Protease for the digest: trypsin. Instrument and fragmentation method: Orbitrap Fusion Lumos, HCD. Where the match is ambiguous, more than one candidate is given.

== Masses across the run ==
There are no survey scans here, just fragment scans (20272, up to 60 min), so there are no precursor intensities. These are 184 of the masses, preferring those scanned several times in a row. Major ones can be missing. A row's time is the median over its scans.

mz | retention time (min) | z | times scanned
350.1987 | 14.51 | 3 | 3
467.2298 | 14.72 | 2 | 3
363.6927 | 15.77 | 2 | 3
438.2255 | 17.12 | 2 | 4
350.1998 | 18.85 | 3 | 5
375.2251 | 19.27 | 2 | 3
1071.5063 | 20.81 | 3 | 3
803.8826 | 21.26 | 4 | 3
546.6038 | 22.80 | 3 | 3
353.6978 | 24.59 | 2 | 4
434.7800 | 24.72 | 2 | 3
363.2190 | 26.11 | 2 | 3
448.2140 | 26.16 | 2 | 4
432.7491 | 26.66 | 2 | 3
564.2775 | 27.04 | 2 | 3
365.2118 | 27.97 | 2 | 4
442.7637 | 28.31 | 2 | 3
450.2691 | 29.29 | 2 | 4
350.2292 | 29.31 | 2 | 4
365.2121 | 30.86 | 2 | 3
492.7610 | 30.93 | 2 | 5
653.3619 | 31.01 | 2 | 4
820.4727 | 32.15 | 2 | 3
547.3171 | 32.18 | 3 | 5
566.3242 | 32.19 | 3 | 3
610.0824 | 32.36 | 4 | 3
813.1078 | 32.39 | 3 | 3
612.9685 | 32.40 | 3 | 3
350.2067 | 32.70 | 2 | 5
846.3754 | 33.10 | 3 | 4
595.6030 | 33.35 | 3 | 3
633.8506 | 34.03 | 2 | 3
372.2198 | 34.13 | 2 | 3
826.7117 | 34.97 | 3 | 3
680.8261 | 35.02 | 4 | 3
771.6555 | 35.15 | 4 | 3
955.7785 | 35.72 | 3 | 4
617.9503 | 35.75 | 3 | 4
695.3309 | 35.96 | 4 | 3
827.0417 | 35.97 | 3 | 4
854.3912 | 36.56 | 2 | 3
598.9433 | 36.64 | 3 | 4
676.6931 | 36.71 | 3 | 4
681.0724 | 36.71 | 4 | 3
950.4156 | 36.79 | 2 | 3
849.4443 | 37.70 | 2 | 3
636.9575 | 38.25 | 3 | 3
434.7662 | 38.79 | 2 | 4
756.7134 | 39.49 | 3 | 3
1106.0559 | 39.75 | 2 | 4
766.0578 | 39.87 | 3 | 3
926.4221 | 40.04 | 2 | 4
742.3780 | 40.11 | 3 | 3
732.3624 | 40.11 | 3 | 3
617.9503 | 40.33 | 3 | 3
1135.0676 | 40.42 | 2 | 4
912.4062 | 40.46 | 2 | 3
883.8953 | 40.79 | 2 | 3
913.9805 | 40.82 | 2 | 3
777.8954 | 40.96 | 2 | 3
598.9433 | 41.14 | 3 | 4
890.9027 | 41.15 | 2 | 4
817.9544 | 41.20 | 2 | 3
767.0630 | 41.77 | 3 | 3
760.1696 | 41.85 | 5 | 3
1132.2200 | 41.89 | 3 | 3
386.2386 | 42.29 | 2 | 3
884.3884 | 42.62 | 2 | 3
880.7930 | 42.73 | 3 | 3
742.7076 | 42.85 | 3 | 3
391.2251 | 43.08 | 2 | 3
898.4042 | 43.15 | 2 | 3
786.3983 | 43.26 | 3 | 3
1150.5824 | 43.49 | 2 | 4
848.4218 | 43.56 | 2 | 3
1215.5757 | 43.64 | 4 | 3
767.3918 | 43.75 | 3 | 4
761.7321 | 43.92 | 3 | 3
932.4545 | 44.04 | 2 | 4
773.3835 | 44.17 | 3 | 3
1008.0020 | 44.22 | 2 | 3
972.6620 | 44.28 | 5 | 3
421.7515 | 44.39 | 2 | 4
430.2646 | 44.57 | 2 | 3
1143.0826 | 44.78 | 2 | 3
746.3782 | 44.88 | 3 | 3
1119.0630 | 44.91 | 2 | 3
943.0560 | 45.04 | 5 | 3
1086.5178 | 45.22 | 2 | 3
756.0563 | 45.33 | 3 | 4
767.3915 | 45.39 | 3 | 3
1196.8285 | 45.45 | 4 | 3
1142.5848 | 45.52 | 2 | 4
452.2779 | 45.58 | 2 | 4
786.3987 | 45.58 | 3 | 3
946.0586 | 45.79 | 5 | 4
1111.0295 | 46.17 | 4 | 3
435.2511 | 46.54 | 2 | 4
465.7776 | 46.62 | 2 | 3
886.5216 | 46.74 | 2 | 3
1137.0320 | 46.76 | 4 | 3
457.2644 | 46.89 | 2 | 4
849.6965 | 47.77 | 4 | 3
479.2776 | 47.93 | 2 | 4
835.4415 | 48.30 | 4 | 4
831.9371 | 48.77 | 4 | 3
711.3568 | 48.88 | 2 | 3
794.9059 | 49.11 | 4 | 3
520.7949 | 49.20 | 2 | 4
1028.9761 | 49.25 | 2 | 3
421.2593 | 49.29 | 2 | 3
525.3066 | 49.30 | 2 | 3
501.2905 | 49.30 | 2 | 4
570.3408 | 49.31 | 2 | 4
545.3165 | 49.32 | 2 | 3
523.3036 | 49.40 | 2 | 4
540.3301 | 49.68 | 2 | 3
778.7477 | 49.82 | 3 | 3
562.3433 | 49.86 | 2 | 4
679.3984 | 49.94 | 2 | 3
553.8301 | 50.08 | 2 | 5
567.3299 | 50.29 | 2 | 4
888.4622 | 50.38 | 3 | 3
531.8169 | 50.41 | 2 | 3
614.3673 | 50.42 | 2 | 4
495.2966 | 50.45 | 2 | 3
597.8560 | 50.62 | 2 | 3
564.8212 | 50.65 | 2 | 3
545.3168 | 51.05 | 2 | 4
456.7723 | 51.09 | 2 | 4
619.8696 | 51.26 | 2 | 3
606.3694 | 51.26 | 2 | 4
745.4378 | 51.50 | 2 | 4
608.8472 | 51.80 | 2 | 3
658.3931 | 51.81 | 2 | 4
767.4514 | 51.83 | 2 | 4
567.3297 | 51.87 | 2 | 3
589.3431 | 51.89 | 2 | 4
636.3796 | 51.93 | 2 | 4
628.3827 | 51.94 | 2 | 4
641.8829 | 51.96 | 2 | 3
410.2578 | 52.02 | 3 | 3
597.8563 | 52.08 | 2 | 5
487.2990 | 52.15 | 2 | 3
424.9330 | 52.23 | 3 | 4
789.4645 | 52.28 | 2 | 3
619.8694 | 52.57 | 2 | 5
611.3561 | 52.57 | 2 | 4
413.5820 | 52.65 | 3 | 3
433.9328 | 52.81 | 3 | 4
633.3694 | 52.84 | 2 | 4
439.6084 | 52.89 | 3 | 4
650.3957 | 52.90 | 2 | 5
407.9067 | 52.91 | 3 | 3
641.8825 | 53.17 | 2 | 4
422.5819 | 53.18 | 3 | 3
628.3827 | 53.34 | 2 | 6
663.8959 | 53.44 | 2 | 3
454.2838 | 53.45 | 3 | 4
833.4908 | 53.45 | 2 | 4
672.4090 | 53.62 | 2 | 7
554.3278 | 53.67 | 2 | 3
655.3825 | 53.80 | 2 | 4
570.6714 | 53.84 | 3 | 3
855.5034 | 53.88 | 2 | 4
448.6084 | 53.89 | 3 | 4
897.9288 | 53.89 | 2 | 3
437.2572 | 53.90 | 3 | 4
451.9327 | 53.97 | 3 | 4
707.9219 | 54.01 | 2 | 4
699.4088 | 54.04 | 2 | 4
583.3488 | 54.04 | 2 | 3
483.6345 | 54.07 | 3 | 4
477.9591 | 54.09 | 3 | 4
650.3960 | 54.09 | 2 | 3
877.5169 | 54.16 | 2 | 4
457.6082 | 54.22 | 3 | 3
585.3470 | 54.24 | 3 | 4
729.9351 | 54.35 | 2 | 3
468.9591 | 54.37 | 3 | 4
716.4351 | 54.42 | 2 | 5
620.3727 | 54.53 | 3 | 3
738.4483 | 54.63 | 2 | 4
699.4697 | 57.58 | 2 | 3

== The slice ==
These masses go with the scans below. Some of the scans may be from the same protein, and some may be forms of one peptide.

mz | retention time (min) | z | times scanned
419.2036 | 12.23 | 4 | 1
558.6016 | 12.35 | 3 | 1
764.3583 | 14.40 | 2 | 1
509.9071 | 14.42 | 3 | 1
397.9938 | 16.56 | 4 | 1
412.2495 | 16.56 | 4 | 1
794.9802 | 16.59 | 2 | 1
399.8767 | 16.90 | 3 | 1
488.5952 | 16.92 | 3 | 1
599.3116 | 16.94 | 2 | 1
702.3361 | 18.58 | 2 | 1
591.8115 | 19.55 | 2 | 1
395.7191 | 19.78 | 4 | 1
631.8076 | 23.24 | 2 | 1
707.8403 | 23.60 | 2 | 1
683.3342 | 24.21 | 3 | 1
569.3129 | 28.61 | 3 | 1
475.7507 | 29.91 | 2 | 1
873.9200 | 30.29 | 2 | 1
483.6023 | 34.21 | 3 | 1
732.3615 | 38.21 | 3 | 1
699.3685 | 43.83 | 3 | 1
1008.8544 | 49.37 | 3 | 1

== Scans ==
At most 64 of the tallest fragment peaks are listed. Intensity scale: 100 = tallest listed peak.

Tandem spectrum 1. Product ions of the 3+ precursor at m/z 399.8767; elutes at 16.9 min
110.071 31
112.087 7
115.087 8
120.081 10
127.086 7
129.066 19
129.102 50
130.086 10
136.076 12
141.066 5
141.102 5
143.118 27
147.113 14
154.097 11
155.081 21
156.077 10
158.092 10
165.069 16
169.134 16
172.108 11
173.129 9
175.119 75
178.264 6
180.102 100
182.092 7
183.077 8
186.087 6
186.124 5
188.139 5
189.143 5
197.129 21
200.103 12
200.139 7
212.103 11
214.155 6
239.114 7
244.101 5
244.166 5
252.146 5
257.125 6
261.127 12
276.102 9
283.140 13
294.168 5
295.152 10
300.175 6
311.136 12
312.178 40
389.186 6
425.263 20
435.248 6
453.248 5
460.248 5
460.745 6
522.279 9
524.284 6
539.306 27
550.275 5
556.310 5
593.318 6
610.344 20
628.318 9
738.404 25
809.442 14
Sequence: LM[Oxidation]QAGAANLHR
Reliability: near certain
What each peak is:
* 175.12 = y1
* 312.18 = y2
* 110.07 = immonium H
* 539.31 = y4
* 738.40 = y7
* 197.13 = b2-64
* 425.26 = y3
* 610.34 = y5
* 809.44 = y8
* 200.10 = int(AGA)
* 261.13 = b2
* 158.09 = y1-17
* 295.15 = y2-17
* 522.28 = y4-17
* 112.09 = immonium R-17
* 389.19 = b3
* 593.32 = y5-17
* 524.28 = b6-64
* 257.13 = int(QAG)
* 460.75 = y9-17^2+
* 453.25 = b5-64
* 294.17 = y2-18

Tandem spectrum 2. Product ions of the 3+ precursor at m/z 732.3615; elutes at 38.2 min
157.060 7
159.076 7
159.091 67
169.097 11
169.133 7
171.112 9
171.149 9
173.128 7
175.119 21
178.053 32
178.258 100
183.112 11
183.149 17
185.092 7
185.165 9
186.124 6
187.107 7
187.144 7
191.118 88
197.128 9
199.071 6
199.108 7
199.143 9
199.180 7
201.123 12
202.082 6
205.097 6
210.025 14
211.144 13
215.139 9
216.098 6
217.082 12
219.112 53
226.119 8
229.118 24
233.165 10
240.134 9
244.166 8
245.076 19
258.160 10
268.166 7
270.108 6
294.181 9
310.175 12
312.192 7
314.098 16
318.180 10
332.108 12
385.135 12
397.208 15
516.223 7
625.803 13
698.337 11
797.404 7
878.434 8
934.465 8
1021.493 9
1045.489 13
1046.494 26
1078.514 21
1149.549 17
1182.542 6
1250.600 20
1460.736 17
Sequence: AFLDESAPLTAGSHVDSVSYK at M+1
Reliability: near certain
What each peak is:
* 191.12 = a2
* 219.11 = b2
* 1078.51 = y10
* 1250.60 = y12
* 1460.74 = y14
* 1149.55 = y11
* 314.10 = int(DES-18)
* 397.21 = y3
* 625.80 = y12^2+
* 332.11 = int(DES)
* 310.18 = y2
* 698.34 = y6
* 1021.49 = y9
* 294.18 = int(PLT-18)
* 934.47 = y8
* 312.19 = int(PLT)
* 797.40 = y7
* 199.11 = y3^2+
* 216.10 = int(AGS)

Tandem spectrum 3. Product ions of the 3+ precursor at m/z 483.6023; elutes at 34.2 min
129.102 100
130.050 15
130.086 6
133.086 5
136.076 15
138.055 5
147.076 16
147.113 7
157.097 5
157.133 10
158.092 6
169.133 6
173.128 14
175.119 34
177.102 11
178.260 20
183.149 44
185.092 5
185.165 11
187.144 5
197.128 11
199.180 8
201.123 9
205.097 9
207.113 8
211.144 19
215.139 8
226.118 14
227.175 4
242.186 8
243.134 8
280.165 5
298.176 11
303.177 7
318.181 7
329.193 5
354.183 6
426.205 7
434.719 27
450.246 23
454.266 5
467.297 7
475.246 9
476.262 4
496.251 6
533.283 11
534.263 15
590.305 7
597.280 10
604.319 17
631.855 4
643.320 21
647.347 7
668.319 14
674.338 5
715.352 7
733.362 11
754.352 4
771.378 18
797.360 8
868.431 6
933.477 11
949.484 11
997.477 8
Sequence: IKPISLEAM[Oxidation]FQR
Reliability: near certain
What each peak is:
* 175.12 = y1
* 450.25 = y3
* 604.32 = y5-64
* 668.32 = y5
* 733.36 = y6-64
* 933.48 = y8-64
* 533.28 = y4-64
* 597.28 = y4
* 797.36 = y6
* 997.48 = y8
* 242.19 = b2
* 303.18 = y2
* 158.09 = y1-17

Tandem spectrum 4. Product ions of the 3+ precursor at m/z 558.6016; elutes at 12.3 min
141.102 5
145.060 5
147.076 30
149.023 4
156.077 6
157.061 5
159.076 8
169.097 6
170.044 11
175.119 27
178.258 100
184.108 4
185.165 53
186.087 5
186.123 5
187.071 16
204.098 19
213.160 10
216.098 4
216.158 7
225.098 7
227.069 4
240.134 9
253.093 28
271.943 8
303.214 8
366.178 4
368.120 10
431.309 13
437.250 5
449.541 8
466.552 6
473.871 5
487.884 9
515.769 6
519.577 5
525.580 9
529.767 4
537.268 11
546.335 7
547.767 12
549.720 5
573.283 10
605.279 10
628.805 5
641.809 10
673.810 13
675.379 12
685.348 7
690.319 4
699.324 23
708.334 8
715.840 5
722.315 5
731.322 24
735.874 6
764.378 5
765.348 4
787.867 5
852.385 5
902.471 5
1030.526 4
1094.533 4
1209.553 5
Sequence: VIDHDGAGSM[Oxidation]EDKKR
Reliability: near certain
What each peak is:
* 185.17 = a2
* 175.12 = y1
* 731.32 = y13^2+
* 699.32 = y13-64^2+
* 431.31 = y3
* 673.81 = y12^2+
* 675.38 = y5
* 547.77 = y10^2+
* 537.27 = prec-64^3+
* 368.12 = int(DHD)
* 641.81 = y12-64^2+
* 573.28 = y11-64^2+
* 213.16 = b2
* 605.28 = y11^2+
* 525.58 = y14^3+
* 487.88 = y13^3+
* 303.21 = y2
* 708.33 = b7
* 449.54 = y12^3+
* 216.16 = y3^2+
* 546.34 = y4
* 515.77 = y10-64^2+
* 186.09 = int(GAG)
* 852.39 = b9
* 787.87 = y14^2+
* 722.32 = y13-18^2+
* 1209.55 = y11
* 902.47 = y8-64
* 1094.53 = y10
* 765.35 = b8
* 690.32 = b7-18
* 366.18 = int(IDH)
* 1030.53 = y10-64
* 216.10 = int(AGS)

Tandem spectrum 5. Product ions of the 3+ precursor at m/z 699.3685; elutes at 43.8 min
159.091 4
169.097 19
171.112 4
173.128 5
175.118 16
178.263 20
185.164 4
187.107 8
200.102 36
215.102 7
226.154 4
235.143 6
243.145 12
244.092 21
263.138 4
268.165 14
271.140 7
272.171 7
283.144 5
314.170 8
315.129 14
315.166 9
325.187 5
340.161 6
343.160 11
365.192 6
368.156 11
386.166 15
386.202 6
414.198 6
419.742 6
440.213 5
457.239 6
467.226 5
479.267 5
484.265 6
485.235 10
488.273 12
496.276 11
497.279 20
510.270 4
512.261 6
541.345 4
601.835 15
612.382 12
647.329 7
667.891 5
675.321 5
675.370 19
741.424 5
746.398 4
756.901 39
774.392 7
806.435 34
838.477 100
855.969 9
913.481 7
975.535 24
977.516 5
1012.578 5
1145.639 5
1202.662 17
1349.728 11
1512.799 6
Sequence: AAGADVVYFGGLHPEAGPLVR
Reliability: near certain
What each peak is:
* 838.48 = y8
* 756.90 = y14^2+
* 200.10 = b3
* 806.44 = y15^2+
* 975.54 = y9
* 244.09 = int(GAD)
* 675.37 = y13^2+
* 1202.66 = y12
* 175.12 = y1
* 601.84 = y12^2+
* 386.17 = b5
* 315.13 = int(AGAD)
* 268.17 = int(GPL)
* 612.38 = y6
* 243.15 = a4
* 488.27 = y9^2+
* 1349.73 = y13
* 368.16 = b5-18
* 343.16 = int(GADV)
* 485.24 = b6
* 855.97 = y16^2+
* 314.17 = int(DVV)
* 187.11 = int(DV-28)
* 271.14 = b4
* 215.10 = int(DV)
* 913.48 = y17^2+
* 1512.80 = y14
* 457.24 = a6
* 365.19 = int(GGLH)
* 235.14 = int(VY-28)
* 419.74 = y8^2+
* 467.23 = b6-18
* 479.27 = y9-18^2+
* 741.42 = y7
* 977.52 = y19^2+
* 1145.64 = y11
* 171.11 = int(GL)
* 263.14 = int(VY)
* 541.35 = y5

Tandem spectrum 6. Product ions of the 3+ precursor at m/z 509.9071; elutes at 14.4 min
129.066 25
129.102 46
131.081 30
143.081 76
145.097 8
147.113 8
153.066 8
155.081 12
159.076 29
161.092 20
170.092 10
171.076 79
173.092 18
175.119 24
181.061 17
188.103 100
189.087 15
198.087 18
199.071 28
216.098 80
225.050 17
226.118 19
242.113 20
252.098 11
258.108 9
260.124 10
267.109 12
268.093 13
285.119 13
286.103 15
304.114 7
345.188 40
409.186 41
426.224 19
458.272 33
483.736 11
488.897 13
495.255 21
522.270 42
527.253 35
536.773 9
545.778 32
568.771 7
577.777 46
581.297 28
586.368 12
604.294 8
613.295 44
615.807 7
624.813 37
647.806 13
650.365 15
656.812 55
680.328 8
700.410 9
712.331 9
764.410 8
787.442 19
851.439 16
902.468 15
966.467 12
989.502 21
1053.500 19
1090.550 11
Sequence: NTSATSDSNKLSM[Oxidation]R
Reliability: near certain
What each peak is:
* 188.10 = a2
* 216.10 = b2
* 171.08 = int(TS-18)
* 656.81 = y12^2+
* 577.78 = y10^2+
* 613.30 = y11^2+
* 522.27 = y4
* 409.19 = y3
* 345.19 = y3-64
* 624.81 = y12-64^2+
* 527.25 = y9^2+
* 458.27 = y4-64
* 545.78 = y10-64^2+
* 131.08 = int(SA-28)
* 159.08 = int(SA)
* 581.30 = y11-64^2+
* 199.07 = b2-17
* 175.12 = y1
* 989.50 = y9-64
* 495.26 = y9-64^2+
* 242.11 = int(TSA-18)
* 161.09 = int(TS-28)
* 426.22 = y7^2+
* 1053.50 = y9
* 787.44 = y7-64
* 198.09 = b2-18
* 173.09 = int(AT)
* 851.44 = y7
* 189.09 = int(TS)
* 902.47 = y8-64
* 286.10 = b3-17
* 650.37 = y5
* 647.81 = y12-18^2+
* 285.12 = b3-18
* 155.08 = int(AT-18)
* 586.37 = y5-64
* 966.47 = y8
* 483.74 = y8^2+
* 1090.55 = y10-64
* 260.12 = int(TSA)
* 700.41 = y6-64
* 604.29 = y11-18^2+
* 764.41 = y6
* 153.07 = y2-17^2+
* 145.10 = int(AT-28)
* 568.77 = y10-18^2+
* 304.11 = int(TSD)

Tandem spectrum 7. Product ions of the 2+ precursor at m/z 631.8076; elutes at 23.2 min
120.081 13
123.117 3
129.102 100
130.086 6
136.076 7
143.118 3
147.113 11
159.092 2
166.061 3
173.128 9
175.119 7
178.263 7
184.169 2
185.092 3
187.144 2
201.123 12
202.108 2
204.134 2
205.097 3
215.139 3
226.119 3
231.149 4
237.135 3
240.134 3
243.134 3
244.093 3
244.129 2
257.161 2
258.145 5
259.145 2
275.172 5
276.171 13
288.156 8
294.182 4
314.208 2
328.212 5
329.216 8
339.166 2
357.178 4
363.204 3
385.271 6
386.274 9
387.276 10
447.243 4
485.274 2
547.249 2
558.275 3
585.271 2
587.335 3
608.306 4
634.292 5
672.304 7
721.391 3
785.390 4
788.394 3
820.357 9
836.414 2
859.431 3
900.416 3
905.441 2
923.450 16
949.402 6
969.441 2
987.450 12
Sequence: FKSDISGSM[Oxidation]FK
Reliability: near certain
What each peak is:
* 129.10 = y1-18
* 923.45 = y9-64
* 276.17 = b2
* 120.08 = immonium F
* 987.45 = y9
* 147.11 = y1
* 672.30 = y6
* 130.09 = y1-17
* 258.15 = int(ISG)
* 294.18 = y2
* 785.39 = y7
* 608.31 = y6-64
* 721.39 = y7-64
* 558.28 = y10^2+
* 240.13 = int(ISG-18)
* 363.20 = b3
* 900.42 = y8
* 259.15 = b2-17
* 969.44 = b9
* 585.27 = y5
* 836.41 = y8-64
* 905.44 = b9-64
Looks chimeric with: SLLEGEGSSGGGGR (2+, m/z 631.80): y1 175.12, b2 201.12, b3 314.21, y8 634.29, y10 820.36, y11 949.40

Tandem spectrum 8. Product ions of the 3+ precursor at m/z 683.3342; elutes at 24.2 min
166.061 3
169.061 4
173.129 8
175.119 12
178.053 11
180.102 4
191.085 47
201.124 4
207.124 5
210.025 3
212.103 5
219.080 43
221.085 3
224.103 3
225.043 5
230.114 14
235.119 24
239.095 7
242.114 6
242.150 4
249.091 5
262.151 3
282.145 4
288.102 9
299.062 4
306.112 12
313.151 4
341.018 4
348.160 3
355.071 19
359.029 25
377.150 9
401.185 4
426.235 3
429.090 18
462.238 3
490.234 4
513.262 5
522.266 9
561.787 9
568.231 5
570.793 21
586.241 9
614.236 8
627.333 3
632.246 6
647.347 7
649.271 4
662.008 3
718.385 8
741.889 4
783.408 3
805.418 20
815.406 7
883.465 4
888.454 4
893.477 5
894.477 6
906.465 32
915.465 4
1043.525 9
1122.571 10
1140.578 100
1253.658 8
Sequence: M[Oxidation]ASLM[Oxidation]TQIPHTSAGQTVSR
Reliability: near certain
What each peak is:
* 1140.58 = y11
* 191.09 = a2
* 219.08 = b2
* 906.47 = y9
* 235.12 = int(PH)
* 570.79 = y11^2+
* 805.42 = y8
* 230.11 = int(TQ)
* 175.12 = y1
* 306.11 = b3
* 1122.57 = y11-18
* 1043.53 = y10
* 522.27 = y10^2+
* 561.79 = y11-18^2+
* 288.10 = b3-18
* 377.15 = int(M[Oxidation]TQ)
* 1253.66 = y12
* 718.39 = y7
* 173.13 = int(SL-28)
* 815.41 = y15^2+
* 647.35 = y6
* 242.11 = b3-64
* 513.26 = y10-18^2+
* 207.12 = int(PH-28)
* 249.09 = int(M[Oxidation]T)
* 212.10 = int(TQ-18)
* 490.23 = int(LM[Oxidation]TQ)
* 401.19 = b4-18
* 649.27 = b6-18
* 201.12 = int(SL)
* 888.45 = y9-18
* 242.15 = int(QI)
* 741.89 = y14^2+
* 915.47 = y17^2+
* 883.47 = y17-64^2+
* 262.15 = y2
* 627.33 = y12^2+
* 348.16 = int(SLM[Oxidation])
* 783.41 = y15-64^2+

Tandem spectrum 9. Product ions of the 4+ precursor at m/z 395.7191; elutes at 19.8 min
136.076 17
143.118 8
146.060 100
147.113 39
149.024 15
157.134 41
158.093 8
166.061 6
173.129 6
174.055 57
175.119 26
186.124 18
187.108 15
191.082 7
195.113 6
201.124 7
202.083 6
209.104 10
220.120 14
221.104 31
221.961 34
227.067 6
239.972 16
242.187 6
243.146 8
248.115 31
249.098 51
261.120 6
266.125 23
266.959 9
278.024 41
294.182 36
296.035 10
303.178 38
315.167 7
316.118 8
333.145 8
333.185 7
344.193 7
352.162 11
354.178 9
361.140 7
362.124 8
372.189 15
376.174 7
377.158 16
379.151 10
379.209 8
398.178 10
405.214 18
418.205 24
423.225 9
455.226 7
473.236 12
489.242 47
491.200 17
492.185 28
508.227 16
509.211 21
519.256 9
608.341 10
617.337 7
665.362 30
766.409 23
Sequence: ALDVHAKDLKAN[Deamidated]GAR
Reliability: very likely
What each peak is:
* 489.24 = y5
* 157.13 = a2
* 303.18 = y3
* 175.12 = y1
* 418.21 = y4
* 423.23 = y8^2+
* 158.09 = y1-17
* 617.34 = y6

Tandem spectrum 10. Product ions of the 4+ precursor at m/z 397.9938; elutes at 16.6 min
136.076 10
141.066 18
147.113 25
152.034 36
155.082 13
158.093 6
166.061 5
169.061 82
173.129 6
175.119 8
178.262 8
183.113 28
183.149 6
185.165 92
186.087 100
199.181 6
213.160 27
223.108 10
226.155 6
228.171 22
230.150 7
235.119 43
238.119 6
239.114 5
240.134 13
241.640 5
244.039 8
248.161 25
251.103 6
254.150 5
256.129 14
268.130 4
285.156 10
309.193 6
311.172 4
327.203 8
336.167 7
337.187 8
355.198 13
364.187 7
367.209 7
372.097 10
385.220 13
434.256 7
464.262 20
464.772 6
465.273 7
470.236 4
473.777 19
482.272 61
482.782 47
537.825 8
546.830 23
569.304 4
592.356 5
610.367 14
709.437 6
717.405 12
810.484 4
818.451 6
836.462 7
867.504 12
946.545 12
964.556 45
Sequence: GQVLVKPGTVKPHTK
Reliability: near certain
What each peak is:
* 186.09 = b2
* 185.17 = int(VL-28)
* 169.06 = b2-17
* 482.27 = y4
* 482.78 = y9^2+
* 964.56 = y9
* 235.12 = int(PH)
* 213.16 = int(VL)
* 147.11 = y1
* 248.16 = y2
* 546.83 = y10^2+
* 228.17 = int(VK)
* 464.26 = y4-18
* 473.78 = y9-18^2+
* 610.37 = y5
* 256.13 = int(PGT)
* 155.08 = int(PG)
* 385.22 = y3
* 355.20 = int(PGTV)
* 946.55 = y9-18
* 867.50 = y8
* 285.16 = b3
* 537.83 = y10-18^2+
* 336.17 = int(PHT)
* 367.21 = y3-18
* 434.26 = y8^2+
* 230.15 = y2-18
* 238.12 = int(PGT-18)
* 158.09 = a2
* 226.16 = int(KP)
* 709.44 = y6
* 592.36 = y5-18
* 239.11 = int(HT)
* 241.64 = y4^2+
* 268.13 = b3-17
* 810.48 = y7

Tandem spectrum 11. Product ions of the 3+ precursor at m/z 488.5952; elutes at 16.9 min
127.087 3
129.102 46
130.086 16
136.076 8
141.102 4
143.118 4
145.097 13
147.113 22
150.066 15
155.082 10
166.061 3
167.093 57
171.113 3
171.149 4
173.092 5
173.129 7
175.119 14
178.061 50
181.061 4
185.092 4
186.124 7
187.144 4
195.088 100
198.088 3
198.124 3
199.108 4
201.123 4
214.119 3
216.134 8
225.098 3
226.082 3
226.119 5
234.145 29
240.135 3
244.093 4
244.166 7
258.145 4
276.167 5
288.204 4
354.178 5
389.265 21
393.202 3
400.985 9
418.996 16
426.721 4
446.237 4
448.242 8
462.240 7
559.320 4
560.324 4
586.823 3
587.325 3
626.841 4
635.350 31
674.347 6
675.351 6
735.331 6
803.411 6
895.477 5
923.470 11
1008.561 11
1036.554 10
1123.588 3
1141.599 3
Sequence: GHPGAQIRDNALSK
Reliability: very likely
What each peak is:
* 195.09 = b2
* 167.09 = a2
* 129.10 = y1-18
* 635.35 = y12^2+
* 234.15 = y2
* 147.11 = y1
* 130.09 = y1-17
* 155.08 = int(PG)
* 216.13 = y2-18
* 354.18 = int(PGAQ)
* 226.12 = int(PGA)
* 258.15 = y5-17^2+
* 201.12 = y4-17^2+
* 626.84 = y12-17^2+
* 127.09 = int(PG-28)
* 587.33 = y11^2+ 13C
* 586.82 = y11^2+

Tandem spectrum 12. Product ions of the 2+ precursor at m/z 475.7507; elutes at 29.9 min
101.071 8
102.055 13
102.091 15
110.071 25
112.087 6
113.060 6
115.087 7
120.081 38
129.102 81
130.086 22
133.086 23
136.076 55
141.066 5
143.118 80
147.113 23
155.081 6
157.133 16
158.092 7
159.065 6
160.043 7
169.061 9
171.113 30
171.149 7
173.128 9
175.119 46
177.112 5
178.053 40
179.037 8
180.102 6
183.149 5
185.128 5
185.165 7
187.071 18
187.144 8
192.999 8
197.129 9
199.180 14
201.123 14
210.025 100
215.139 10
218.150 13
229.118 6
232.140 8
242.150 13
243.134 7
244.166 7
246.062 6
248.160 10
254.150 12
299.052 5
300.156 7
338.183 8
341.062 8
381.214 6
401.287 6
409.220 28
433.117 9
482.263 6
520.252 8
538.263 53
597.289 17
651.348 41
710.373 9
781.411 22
Sequence: EGIIEAYR
Reliability: near certain
What each peak is:
* 136.08 = immonium Y
* 538.26 = y4
* 175.12 = y1
* 651.35 = y5
* 409.22 = y3
* 187.07 = b2
* 102.06 = a1
* 169.06 = b2-18
* 520.25 = y4-18
* 338.18 = y2
* 300.16 = b3
* 158.09 = y1-17
* 112.09 = immonium R-17

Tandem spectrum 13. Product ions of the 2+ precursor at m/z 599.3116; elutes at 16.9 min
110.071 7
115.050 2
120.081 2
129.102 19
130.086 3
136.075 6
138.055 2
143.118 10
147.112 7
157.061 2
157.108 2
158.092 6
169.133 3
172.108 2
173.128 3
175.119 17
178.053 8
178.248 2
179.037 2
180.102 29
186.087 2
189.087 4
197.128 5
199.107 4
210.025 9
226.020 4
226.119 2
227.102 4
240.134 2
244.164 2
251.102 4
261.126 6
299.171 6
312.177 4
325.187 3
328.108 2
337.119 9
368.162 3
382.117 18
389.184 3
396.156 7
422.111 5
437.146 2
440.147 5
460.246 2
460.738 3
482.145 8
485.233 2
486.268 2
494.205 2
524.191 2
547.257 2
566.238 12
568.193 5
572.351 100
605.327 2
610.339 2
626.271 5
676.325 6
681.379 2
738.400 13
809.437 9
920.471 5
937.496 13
Same neutral mass as scan 1, at another charge and at about the same time. Shared peaks include scan 1's b2, b3, y1, y2, y5, y7 and y8.
Sequence: LM[Oxidation]QAGAANLHR
Reliability: near certain
What each peak is:
* 175.12 = y1
* 738.40 = y7
* 937.50 = y9
* 809.44 = y8
* 110.07 = immonium H
* 261.13 = b2
* 299.17 = int(ANL)
* 158.09 = y1-17
* 920.47 = y9-17
* 197.13 = b2-64
* 312.18 = y2
* 325.19 = b3-64
* 389.18 = b3
* 460.74 = y9-17^2+
* 681.38 = y6
* 610.34 = y5
* 157.11 = y1-18

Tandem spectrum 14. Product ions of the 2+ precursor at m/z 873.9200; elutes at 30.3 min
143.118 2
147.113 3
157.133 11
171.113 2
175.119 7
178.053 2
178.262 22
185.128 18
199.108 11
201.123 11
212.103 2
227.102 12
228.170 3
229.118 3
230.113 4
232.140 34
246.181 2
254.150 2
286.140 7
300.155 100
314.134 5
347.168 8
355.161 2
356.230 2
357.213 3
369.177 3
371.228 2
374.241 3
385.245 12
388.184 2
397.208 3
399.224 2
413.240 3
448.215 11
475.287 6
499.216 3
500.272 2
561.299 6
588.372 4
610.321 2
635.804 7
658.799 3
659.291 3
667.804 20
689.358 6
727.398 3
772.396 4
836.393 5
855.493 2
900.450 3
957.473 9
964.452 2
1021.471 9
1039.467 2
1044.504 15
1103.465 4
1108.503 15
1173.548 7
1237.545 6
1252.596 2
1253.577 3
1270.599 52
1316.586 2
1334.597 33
Sequence: LADLPESGQM[Oxidation]QLTDGR
Reliability: near certain
What each peak is:
* 300.16 = b3
* 1270.60 = y12-64
* 232.14 = y2
* 1334.60 = y12
* 667.80 = y12^2+
* 185.13 = b2
* 1108.50 = y10
* 1044.50 = y10-64
* 385.25 = a4
* 227.10 = int(PE)
* 199.11 = int(PE-28)
* 157.13 = a2
* 201.12 = int(DL-28)
* 448.22 = y4
* 1021.47 = y9
* 957.47 = y9-64
* 347.17 = y3
* 635.80 = y12-64^2+
* 1173.55 = y11-64
* 175.12 = y1
* 689.36 = y6
* 561.30 = y5
* 1237.55 = y11
* 314.13 = int(PES)
* 836.39 = y7
* 772.40 = y7-64
* 658.80 = y12-18^2+
* 413.24 = b4
* 229.12 = int(DL)
* 659.29 = y12-17^2+
* 499.22 = int(PESGQ)
* 900.45 = y8-64
* 397.21 = int(ADLP)
* 1316.59 = y12-18
* 964.45 = y8

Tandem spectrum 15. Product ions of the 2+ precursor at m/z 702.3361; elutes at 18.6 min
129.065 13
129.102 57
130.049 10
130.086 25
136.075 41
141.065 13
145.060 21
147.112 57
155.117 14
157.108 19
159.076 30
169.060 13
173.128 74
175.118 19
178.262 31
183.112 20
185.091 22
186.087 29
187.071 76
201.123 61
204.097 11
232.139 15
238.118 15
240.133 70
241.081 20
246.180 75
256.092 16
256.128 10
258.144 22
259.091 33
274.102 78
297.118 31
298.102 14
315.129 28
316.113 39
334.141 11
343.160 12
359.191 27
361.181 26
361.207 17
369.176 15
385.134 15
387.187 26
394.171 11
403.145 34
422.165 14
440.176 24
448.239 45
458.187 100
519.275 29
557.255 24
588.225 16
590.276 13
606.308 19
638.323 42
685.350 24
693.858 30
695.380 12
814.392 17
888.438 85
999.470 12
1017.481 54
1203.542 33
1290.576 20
Sequence: LSGEEGQPSASDVK
Reliability: near certain
What each peak is:
* 458.19 = int(PSASD)
* 888.44 = y9
* 274.10 = int(SGE)
* 187.07 = int(GE)
* 246.18 = y2
* 173.13 = a2
* 240.13 = b3-18
* 201.12 = b2
* 147.11 = y1
* 129.10 = y1-18
* 1017.48 = y10
* 448.24 = y4
* 316.11 = int(GEE)
* 403.15 = int(SGEE)
* 1203.54 = y12
* 259.09 = int(EE)
* 297.12 = int(EGQ-18)
* 159.08 = int(SA)
* 186.09 = int(GQ)
* 519.28 = y5
* 315.13 = int(EGQ)
* 359.19 = a4
* 387.19 = b4
* 130.09 = y1-17
* 685.35 = y7-18
* 557.26 = int(PSASDV)
* 185.09 = int(PS)
* 258.14 = b3
* 145.06 = int(SG)
* 241.08 = int(EE-18)
* 1290.58 = y13
* 183.11 = b2-18
* 606.31 = y6
* 361.21 = y3
* 814.39 = y8-17
* 256.09 = int(SGE-18)
* 369.18 = b4-18
* 238.12 = int(PSA-18)
* 298.10 = int(GEE-18)
* 169.06 = int(GE-18)
* 141.07 = int(SA-18)
* 999.47 = y10-18
* 343.16 = int(PSAS)
* 256.13 = int(PSA)

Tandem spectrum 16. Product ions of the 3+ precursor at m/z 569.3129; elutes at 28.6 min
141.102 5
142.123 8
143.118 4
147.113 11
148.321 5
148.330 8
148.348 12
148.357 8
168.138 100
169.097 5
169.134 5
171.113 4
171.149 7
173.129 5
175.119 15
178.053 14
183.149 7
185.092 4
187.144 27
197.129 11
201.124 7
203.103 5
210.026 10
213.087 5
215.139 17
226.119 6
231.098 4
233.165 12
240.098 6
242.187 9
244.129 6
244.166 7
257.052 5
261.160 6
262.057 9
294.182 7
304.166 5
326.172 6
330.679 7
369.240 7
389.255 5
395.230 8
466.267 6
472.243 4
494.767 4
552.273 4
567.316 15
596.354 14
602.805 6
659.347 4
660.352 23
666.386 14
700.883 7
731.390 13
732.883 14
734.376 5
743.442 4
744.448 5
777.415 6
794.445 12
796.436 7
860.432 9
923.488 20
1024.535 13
Sequence: IKFITDKEAPLM[Oxidation]QR
Reliability: near certain
What each peak is:
* 660.35 = y5
* 175.12 = y1
* 596.35 = y5-64
* 732.88 = y12^2+
* 731.39 = y6
* 860.43 = y7
* 242.19 = b2
* 700.88 = y12-64^2+
* 330.68 = y5^2+
* 796.44 = y7-64
* 602.81 = y10^2+
* 389.26 = b3
* 659.35 = y11^2+
* 494.77 = y8^2+

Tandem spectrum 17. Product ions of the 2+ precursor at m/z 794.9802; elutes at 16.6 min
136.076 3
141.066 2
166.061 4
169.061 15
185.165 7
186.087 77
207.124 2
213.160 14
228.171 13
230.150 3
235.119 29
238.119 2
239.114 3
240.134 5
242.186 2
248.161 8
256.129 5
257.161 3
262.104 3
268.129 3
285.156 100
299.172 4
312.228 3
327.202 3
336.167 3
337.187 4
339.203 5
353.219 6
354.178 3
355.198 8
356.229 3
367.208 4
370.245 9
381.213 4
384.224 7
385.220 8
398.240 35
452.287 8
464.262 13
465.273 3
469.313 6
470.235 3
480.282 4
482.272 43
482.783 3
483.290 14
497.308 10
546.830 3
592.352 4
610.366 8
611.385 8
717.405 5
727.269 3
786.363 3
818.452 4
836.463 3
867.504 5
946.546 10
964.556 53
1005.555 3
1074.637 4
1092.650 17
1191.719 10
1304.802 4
Same neutral mass as scan 10, at another charge and at about the same time. The peaks in common include scan 10's y2, y3, y4, y5, y8, y9, y9^2+ and y10^2+.
Sequence: GQVLVKPGTVKPHTK
Reliability: near certain
What each peak is:
* 285.16 = b3
* 186.09 = b2
* 964.56 = y9
* 482.27 = y4
* 398.24 = b4
* 235.12 = int(PH)
* 1092.65 = y10
* 169.06 = b2-17
* 213.16 = int(VL)
* 483.29 = int(PGTVK)
* 464.26 = y4-18
* 228.17 = int(VK)
* 946.55 = y9-18
* 1191.72 = y11
* 497.31 = b5
* 370.25 = a4
* 610.37 = y5
* 385.22 = y3
* 355.20 = int(PGTV)
* 248.16 = y2
* 384.22 = int(KPGT)
* 185.17 = int(VL-28)
* 353.22 = b7-17^2+
* 469.31 = a5
* 256.13 = int(PGT)
* 867.50 = y8
* 1304.80 = y12
* 1074.64 = y10-18
* 480.28 = b5-17
* 367.21 = y3-18
* 381.21 = b4-17
* 592.35 = y5-18
* 268.13 = b3-17
* 546.83 = y10^2+
* 239.11 = int(HT)
* 336.17 = int(PHT)
* 312.23 = int(VLV)
* 257.16 = a3
* 230.15 = y2-18
* 482.78 = y9^2+
* 238.12 = int(PGT-18)
* 207.12 = int(PH-28)

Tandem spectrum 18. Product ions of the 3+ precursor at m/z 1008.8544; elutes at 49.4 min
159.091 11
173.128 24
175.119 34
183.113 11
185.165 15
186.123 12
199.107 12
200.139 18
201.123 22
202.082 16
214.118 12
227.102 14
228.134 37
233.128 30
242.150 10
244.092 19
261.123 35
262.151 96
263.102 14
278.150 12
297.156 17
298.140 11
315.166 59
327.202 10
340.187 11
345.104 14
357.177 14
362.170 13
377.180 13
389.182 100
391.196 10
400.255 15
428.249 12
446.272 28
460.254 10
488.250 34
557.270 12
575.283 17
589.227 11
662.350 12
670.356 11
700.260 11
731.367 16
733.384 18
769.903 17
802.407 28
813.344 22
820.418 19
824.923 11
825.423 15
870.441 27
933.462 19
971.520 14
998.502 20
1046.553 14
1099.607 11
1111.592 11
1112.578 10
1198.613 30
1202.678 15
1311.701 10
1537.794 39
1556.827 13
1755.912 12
Sequence: ISNLQDFVLNVDQPEISLQHATDSALR at M+1
Reliability: near certain
What each peak is:
* 315.17 = b3
* 1537.79 = y14
* 175.12 = y1
* 1198.61 = y11
* 446.27 = y4
* 870.44 = y8
* 173.13 = a2
* 201.12 = b2
* 998.50 = y9
* 733.38 = y7
* 297.16 = b3-18
* 825.42 = y15-17^2+ 13C
* 400.26 = a4
* 357.18 = int(LQD)
* 362.17 = int(DFV)
* 428.25 = b4
* 662.35 = y6
* 183.11 = b2-18
* 298.14 = b3-17
* 824.92 = y15-17^2+
* 340.19 = int(PEI)
* 1111.59 = y10
* 1311.70 = y12
* 327.20 = int(VLN)

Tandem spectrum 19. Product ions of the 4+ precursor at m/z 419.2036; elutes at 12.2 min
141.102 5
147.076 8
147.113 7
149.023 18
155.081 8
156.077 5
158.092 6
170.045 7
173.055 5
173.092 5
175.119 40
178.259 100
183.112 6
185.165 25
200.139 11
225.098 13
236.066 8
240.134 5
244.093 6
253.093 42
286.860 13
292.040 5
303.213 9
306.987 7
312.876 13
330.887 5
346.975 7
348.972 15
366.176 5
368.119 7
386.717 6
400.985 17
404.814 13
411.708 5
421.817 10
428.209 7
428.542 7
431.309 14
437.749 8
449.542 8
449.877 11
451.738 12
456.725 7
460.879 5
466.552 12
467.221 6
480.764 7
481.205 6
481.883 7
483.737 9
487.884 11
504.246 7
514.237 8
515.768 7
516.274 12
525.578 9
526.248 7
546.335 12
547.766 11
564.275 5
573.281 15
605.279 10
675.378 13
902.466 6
The same neutral mass as scan 4, in a different charge state and at about the same time. Recurring here: that scan's y3, y4, y5, y10^2+, y11^2+, y12^3+, y13^3+ and y14^3+.
Sequence: VIDHDGAGSM[Oxidation]EDKKR
Reliability: near certain
What each peak is:
* 175.12 = y1
* 185.17 = a2
* 573.28 = y11-64^2+
* 431.31 = y3
* 675.38 = y5
* 546.34 = y4
* 451.74 = y8-64^2+
* 547.77 = y10^2+
* 449.88 = y12^3+ 13C
* 487.88 = y13^3+
* 605.28 = y11^2+
* 483.74 = y8^2+
* 303.21 = y2
* 525.58 = y14^3+
* 449.54 = y12^3+
* 515.77 = y10-64^2+
* 368.12 = int(DHD)
* 244.09 = int(DGA)
* 481.21 = int(IDHD)
* 158.09 = y1-17
* 902.47 = y8-64
* 366.18 = int(IDH)
* 411.71 = y6^2+

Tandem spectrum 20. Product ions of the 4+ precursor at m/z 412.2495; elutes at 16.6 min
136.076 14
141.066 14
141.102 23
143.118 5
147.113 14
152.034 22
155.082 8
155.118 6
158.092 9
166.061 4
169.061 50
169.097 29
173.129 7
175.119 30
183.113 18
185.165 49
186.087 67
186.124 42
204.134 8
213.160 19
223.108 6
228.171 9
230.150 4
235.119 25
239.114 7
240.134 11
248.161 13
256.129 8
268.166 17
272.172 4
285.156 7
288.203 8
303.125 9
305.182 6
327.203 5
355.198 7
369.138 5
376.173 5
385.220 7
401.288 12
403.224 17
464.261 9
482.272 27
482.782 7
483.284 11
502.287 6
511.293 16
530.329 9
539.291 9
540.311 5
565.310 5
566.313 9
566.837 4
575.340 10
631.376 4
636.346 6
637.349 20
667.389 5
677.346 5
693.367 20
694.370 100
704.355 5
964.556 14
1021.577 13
Against scan 10, this peptide measures about 57.02 Da heavier. Recurring here: that scan's b2, b3, y1, y2, y3 and y4. Moved by the same mass, divided by the ion's charge: that scan's y5 to 667.39, y9 to 1021.58, y9^2+ to 511.29, y10^2+ to 575.34.
Sequence: GQVLVKPGTVK[Carbamidomethyl]PHTK
Reliability: likely
What each peak is:
* 186.09 = b2
* 169.06 = b2-17
* 482.27 = y4
* 511.29 = y9^2+
* 147.11 = y1
* 248.16 = y2
* 1021.58 = y9
* 575.34 = y10^2+
* 464.26 = y4-18
* 158.09 = a2
* 256.13 = int(PGT)
* 285.16 = b3
* 385.22 = y3
* 355.20 = int(PGTV)
* 502.29 = y9-18^2+
* 540.31 = int(PGTVK[Carbamidomethyl])
* 667.39 = y5
* 230.15 = y2-18

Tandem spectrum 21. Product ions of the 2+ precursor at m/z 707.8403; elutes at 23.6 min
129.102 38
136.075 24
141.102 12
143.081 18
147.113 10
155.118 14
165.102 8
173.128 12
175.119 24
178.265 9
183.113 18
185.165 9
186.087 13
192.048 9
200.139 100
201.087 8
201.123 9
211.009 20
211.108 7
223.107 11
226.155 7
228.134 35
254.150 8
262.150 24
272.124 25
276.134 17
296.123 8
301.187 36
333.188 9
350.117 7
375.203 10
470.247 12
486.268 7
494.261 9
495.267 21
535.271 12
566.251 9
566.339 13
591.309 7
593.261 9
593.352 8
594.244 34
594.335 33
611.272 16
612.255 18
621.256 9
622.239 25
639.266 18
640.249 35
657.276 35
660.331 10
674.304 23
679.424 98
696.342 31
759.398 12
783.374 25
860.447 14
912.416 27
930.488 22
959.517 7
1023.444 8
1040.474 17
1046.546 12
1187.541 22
Sequence: NIFQESPEHASR
Reliability: near certain
What each peak is:
* 200.14 = a2
* 228.13 = b2
* 696.34 = y6
* 912.42 = y8
* 783.37 = y7
* 175.12 = y1
* 262.15 = y2
* 1187.54 = y10
* 1040.47 = y9
* 470.25 = y4
* 375.20 = b3
* 333.19 = y3
* 1023.44 = y9-17
* 211.11 = b2-17

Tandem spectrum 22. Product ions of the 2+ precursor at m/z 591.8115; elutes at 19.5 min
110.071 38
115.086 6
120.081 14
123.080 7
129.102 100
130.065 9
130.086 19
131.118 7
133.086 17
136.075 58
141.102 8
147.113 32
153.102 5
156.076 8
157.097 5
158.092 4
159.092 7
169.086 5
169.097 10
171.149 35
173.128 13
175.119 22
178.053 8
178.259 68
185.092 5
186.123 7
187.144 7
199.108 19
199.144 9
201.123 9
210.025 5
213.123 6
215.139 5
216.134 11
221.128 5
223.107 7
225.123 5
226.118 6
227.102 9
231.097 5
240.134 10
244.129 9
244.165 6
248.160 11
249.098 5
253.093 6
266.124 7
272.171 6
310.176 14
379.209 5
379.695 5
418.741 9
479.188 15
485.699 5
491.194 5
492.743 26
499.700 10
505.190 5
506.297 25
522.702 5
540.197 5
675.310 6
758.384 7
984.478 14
Sequence: VVPEHDPVYK
Reliability: near certain
What each peak is:
* 129.10 = y1-18
* 136.08 = immonium Y
* 110.07 = immonium H
* 171.15 = a2
* 147.11 = y1
* 492.74 = y8^2+
* 506.30 = y4
* 130.09 = y1-17
* 479.19 = int(PEHD)
* 984.48 = y8
* 310.18 = y2
* 199.14 = b2
* 758.38 = y6
* 675.31 = int(PEHDPV)
* 379.70 = y6^2+

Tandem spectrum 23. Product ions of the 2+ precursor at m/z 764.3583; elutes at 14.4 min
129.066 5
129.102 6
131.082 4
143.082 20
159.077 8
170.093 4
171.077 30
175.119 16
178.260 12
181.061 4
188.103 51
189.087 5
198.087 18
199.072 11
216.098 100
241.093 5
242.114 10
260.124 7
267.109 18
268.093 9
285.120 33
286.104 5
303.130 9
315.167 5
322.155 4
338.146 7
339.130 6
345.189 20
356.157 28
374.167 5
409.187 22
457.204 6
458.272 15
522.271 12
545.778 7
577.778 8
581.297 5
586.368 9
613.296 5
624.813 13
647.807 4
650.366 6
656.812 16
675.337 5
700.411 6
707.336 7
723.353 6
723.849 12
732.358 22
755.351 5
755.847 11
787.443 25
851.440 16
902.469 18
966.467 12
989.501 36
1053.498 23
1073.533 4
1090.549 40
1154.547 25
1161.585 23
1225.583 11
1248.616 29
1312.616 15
Same neutral mass as scan 6, in a different charge state and at about the same time. Recurring here: scan 6's y4, y5, y7, y8, y9, y10^2+, y11^2+ and y12^2+.
Sequence: NTSATSDSNKLSM[Oxidation]R
Reliability: near certain
What each peak is:
* 216.10 = b2
* 188.10 = a2
* 1090.55 = y10-64
* 989.50 = y9-64
* 285.12 = b3-18
* 171.08 = int(TS-18)
* 1248.62 = y12-64
* 356.16 = b4-18
* 787.44 = y7-64
* 1154.55 = y10
* 1053.50 = y9
* 1161.59 = y11-64
* 732.36 = prec-64^2+
* 409.19 = y3
* 345.19 = y3-64
* 902.47 = y8-64
* 198.09 = b2-18
* 851.44 = y7
* 656.81 = y12^2+
* 175.12 = y1
* 1312.62 = y12
* 458.27 = y4-64
* 624.81 = y12-64^2+
* 966.47 = y8
* 522.27 = y4
* 1225.58 = y11
* 755.85 = prec-17^2+
* 199.07 = b2-17
* 242.11 = int(TSA-18)
* 303.13 = b3
* 586.37 = y5-64
* 577.78 = y10^2+
* 159.08 = int(SA)
* 707.34 = y13^2+
* 545.78 = y10-64^2+
* 260.12 = int(TSA)
* 457.20 = b5-18
* 650.37 = y5
* 700.41 = y6-64
* 613.30 = y11^2+
* 675.34 = y13-64^2+
* 581.30 = y11-64^2+
* 286.10 = b3-17
* 374.17 = b4
* 755.35 = prec-18^2+
* 189.09 = int(TS)
* 131.08 = int(SA-28)
* 322.16 = y2
* 647.81 = y12-18^2+

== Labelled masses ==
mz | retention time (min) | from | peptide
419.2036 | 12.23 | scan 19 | VIDHDGAGSM[Oxidation]EDKKR
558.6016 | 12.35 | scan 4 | VIDHDGAGSM[Oxidation]EDKKR
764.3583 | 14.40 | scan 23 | NTSATSDSNKLSM[Oxidation]R
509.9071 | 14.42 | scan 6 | NTSATSDSNKLSM[Oxidation]R
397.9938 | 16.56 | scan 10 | GQVLVKPGTVKPHTK
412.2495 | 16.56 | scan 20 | GQVLVKPGTVK[Carbamidomethyl]PHTK (uncertain)
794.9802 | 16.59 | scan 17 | GQVLVKPGTVKPHTK
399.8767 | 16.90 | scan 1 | LM[Oxidation]QAGAANLHR
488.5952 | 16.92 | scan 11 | GHPGAQIRDNALSK
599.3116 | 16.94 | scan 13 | LM[Oxidation]QAGAANLHR
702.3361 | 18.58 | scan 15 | LSGEEGQPSASDVK
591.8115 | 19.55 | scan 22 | VVPEHDPVYK
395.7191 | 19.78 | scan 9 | ALDVHAKDLKAN[Deamidated]GAR
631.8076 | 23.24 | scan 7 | FKSDISGSM[Oxidation]FK
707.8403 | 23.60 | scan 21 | NIFQESPEHASR
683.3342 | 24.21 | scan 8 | M[Oxidation]ASLM[Oxidation]TQIPHTSAGQTVSR
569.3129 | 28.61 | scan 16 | IKFITDKEAPLM[Oxidation]QR
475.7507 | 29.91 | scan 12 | EGIIEAYR
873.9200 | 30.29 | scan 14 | LADLPESGQM[Oxidation]QLTDGR
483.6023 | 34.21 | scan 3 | IKPISLEAM[Oxidation]FQR
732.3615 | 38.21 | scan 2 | AFLDESAPLTAGSHVDSVSYK at M+1
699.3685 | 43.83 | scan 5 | AAGADVVYFGGLHPEAGPLVR
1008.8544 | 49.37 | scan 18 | ISNLQDFVLNVDQPEISLQHATDSALR at M+1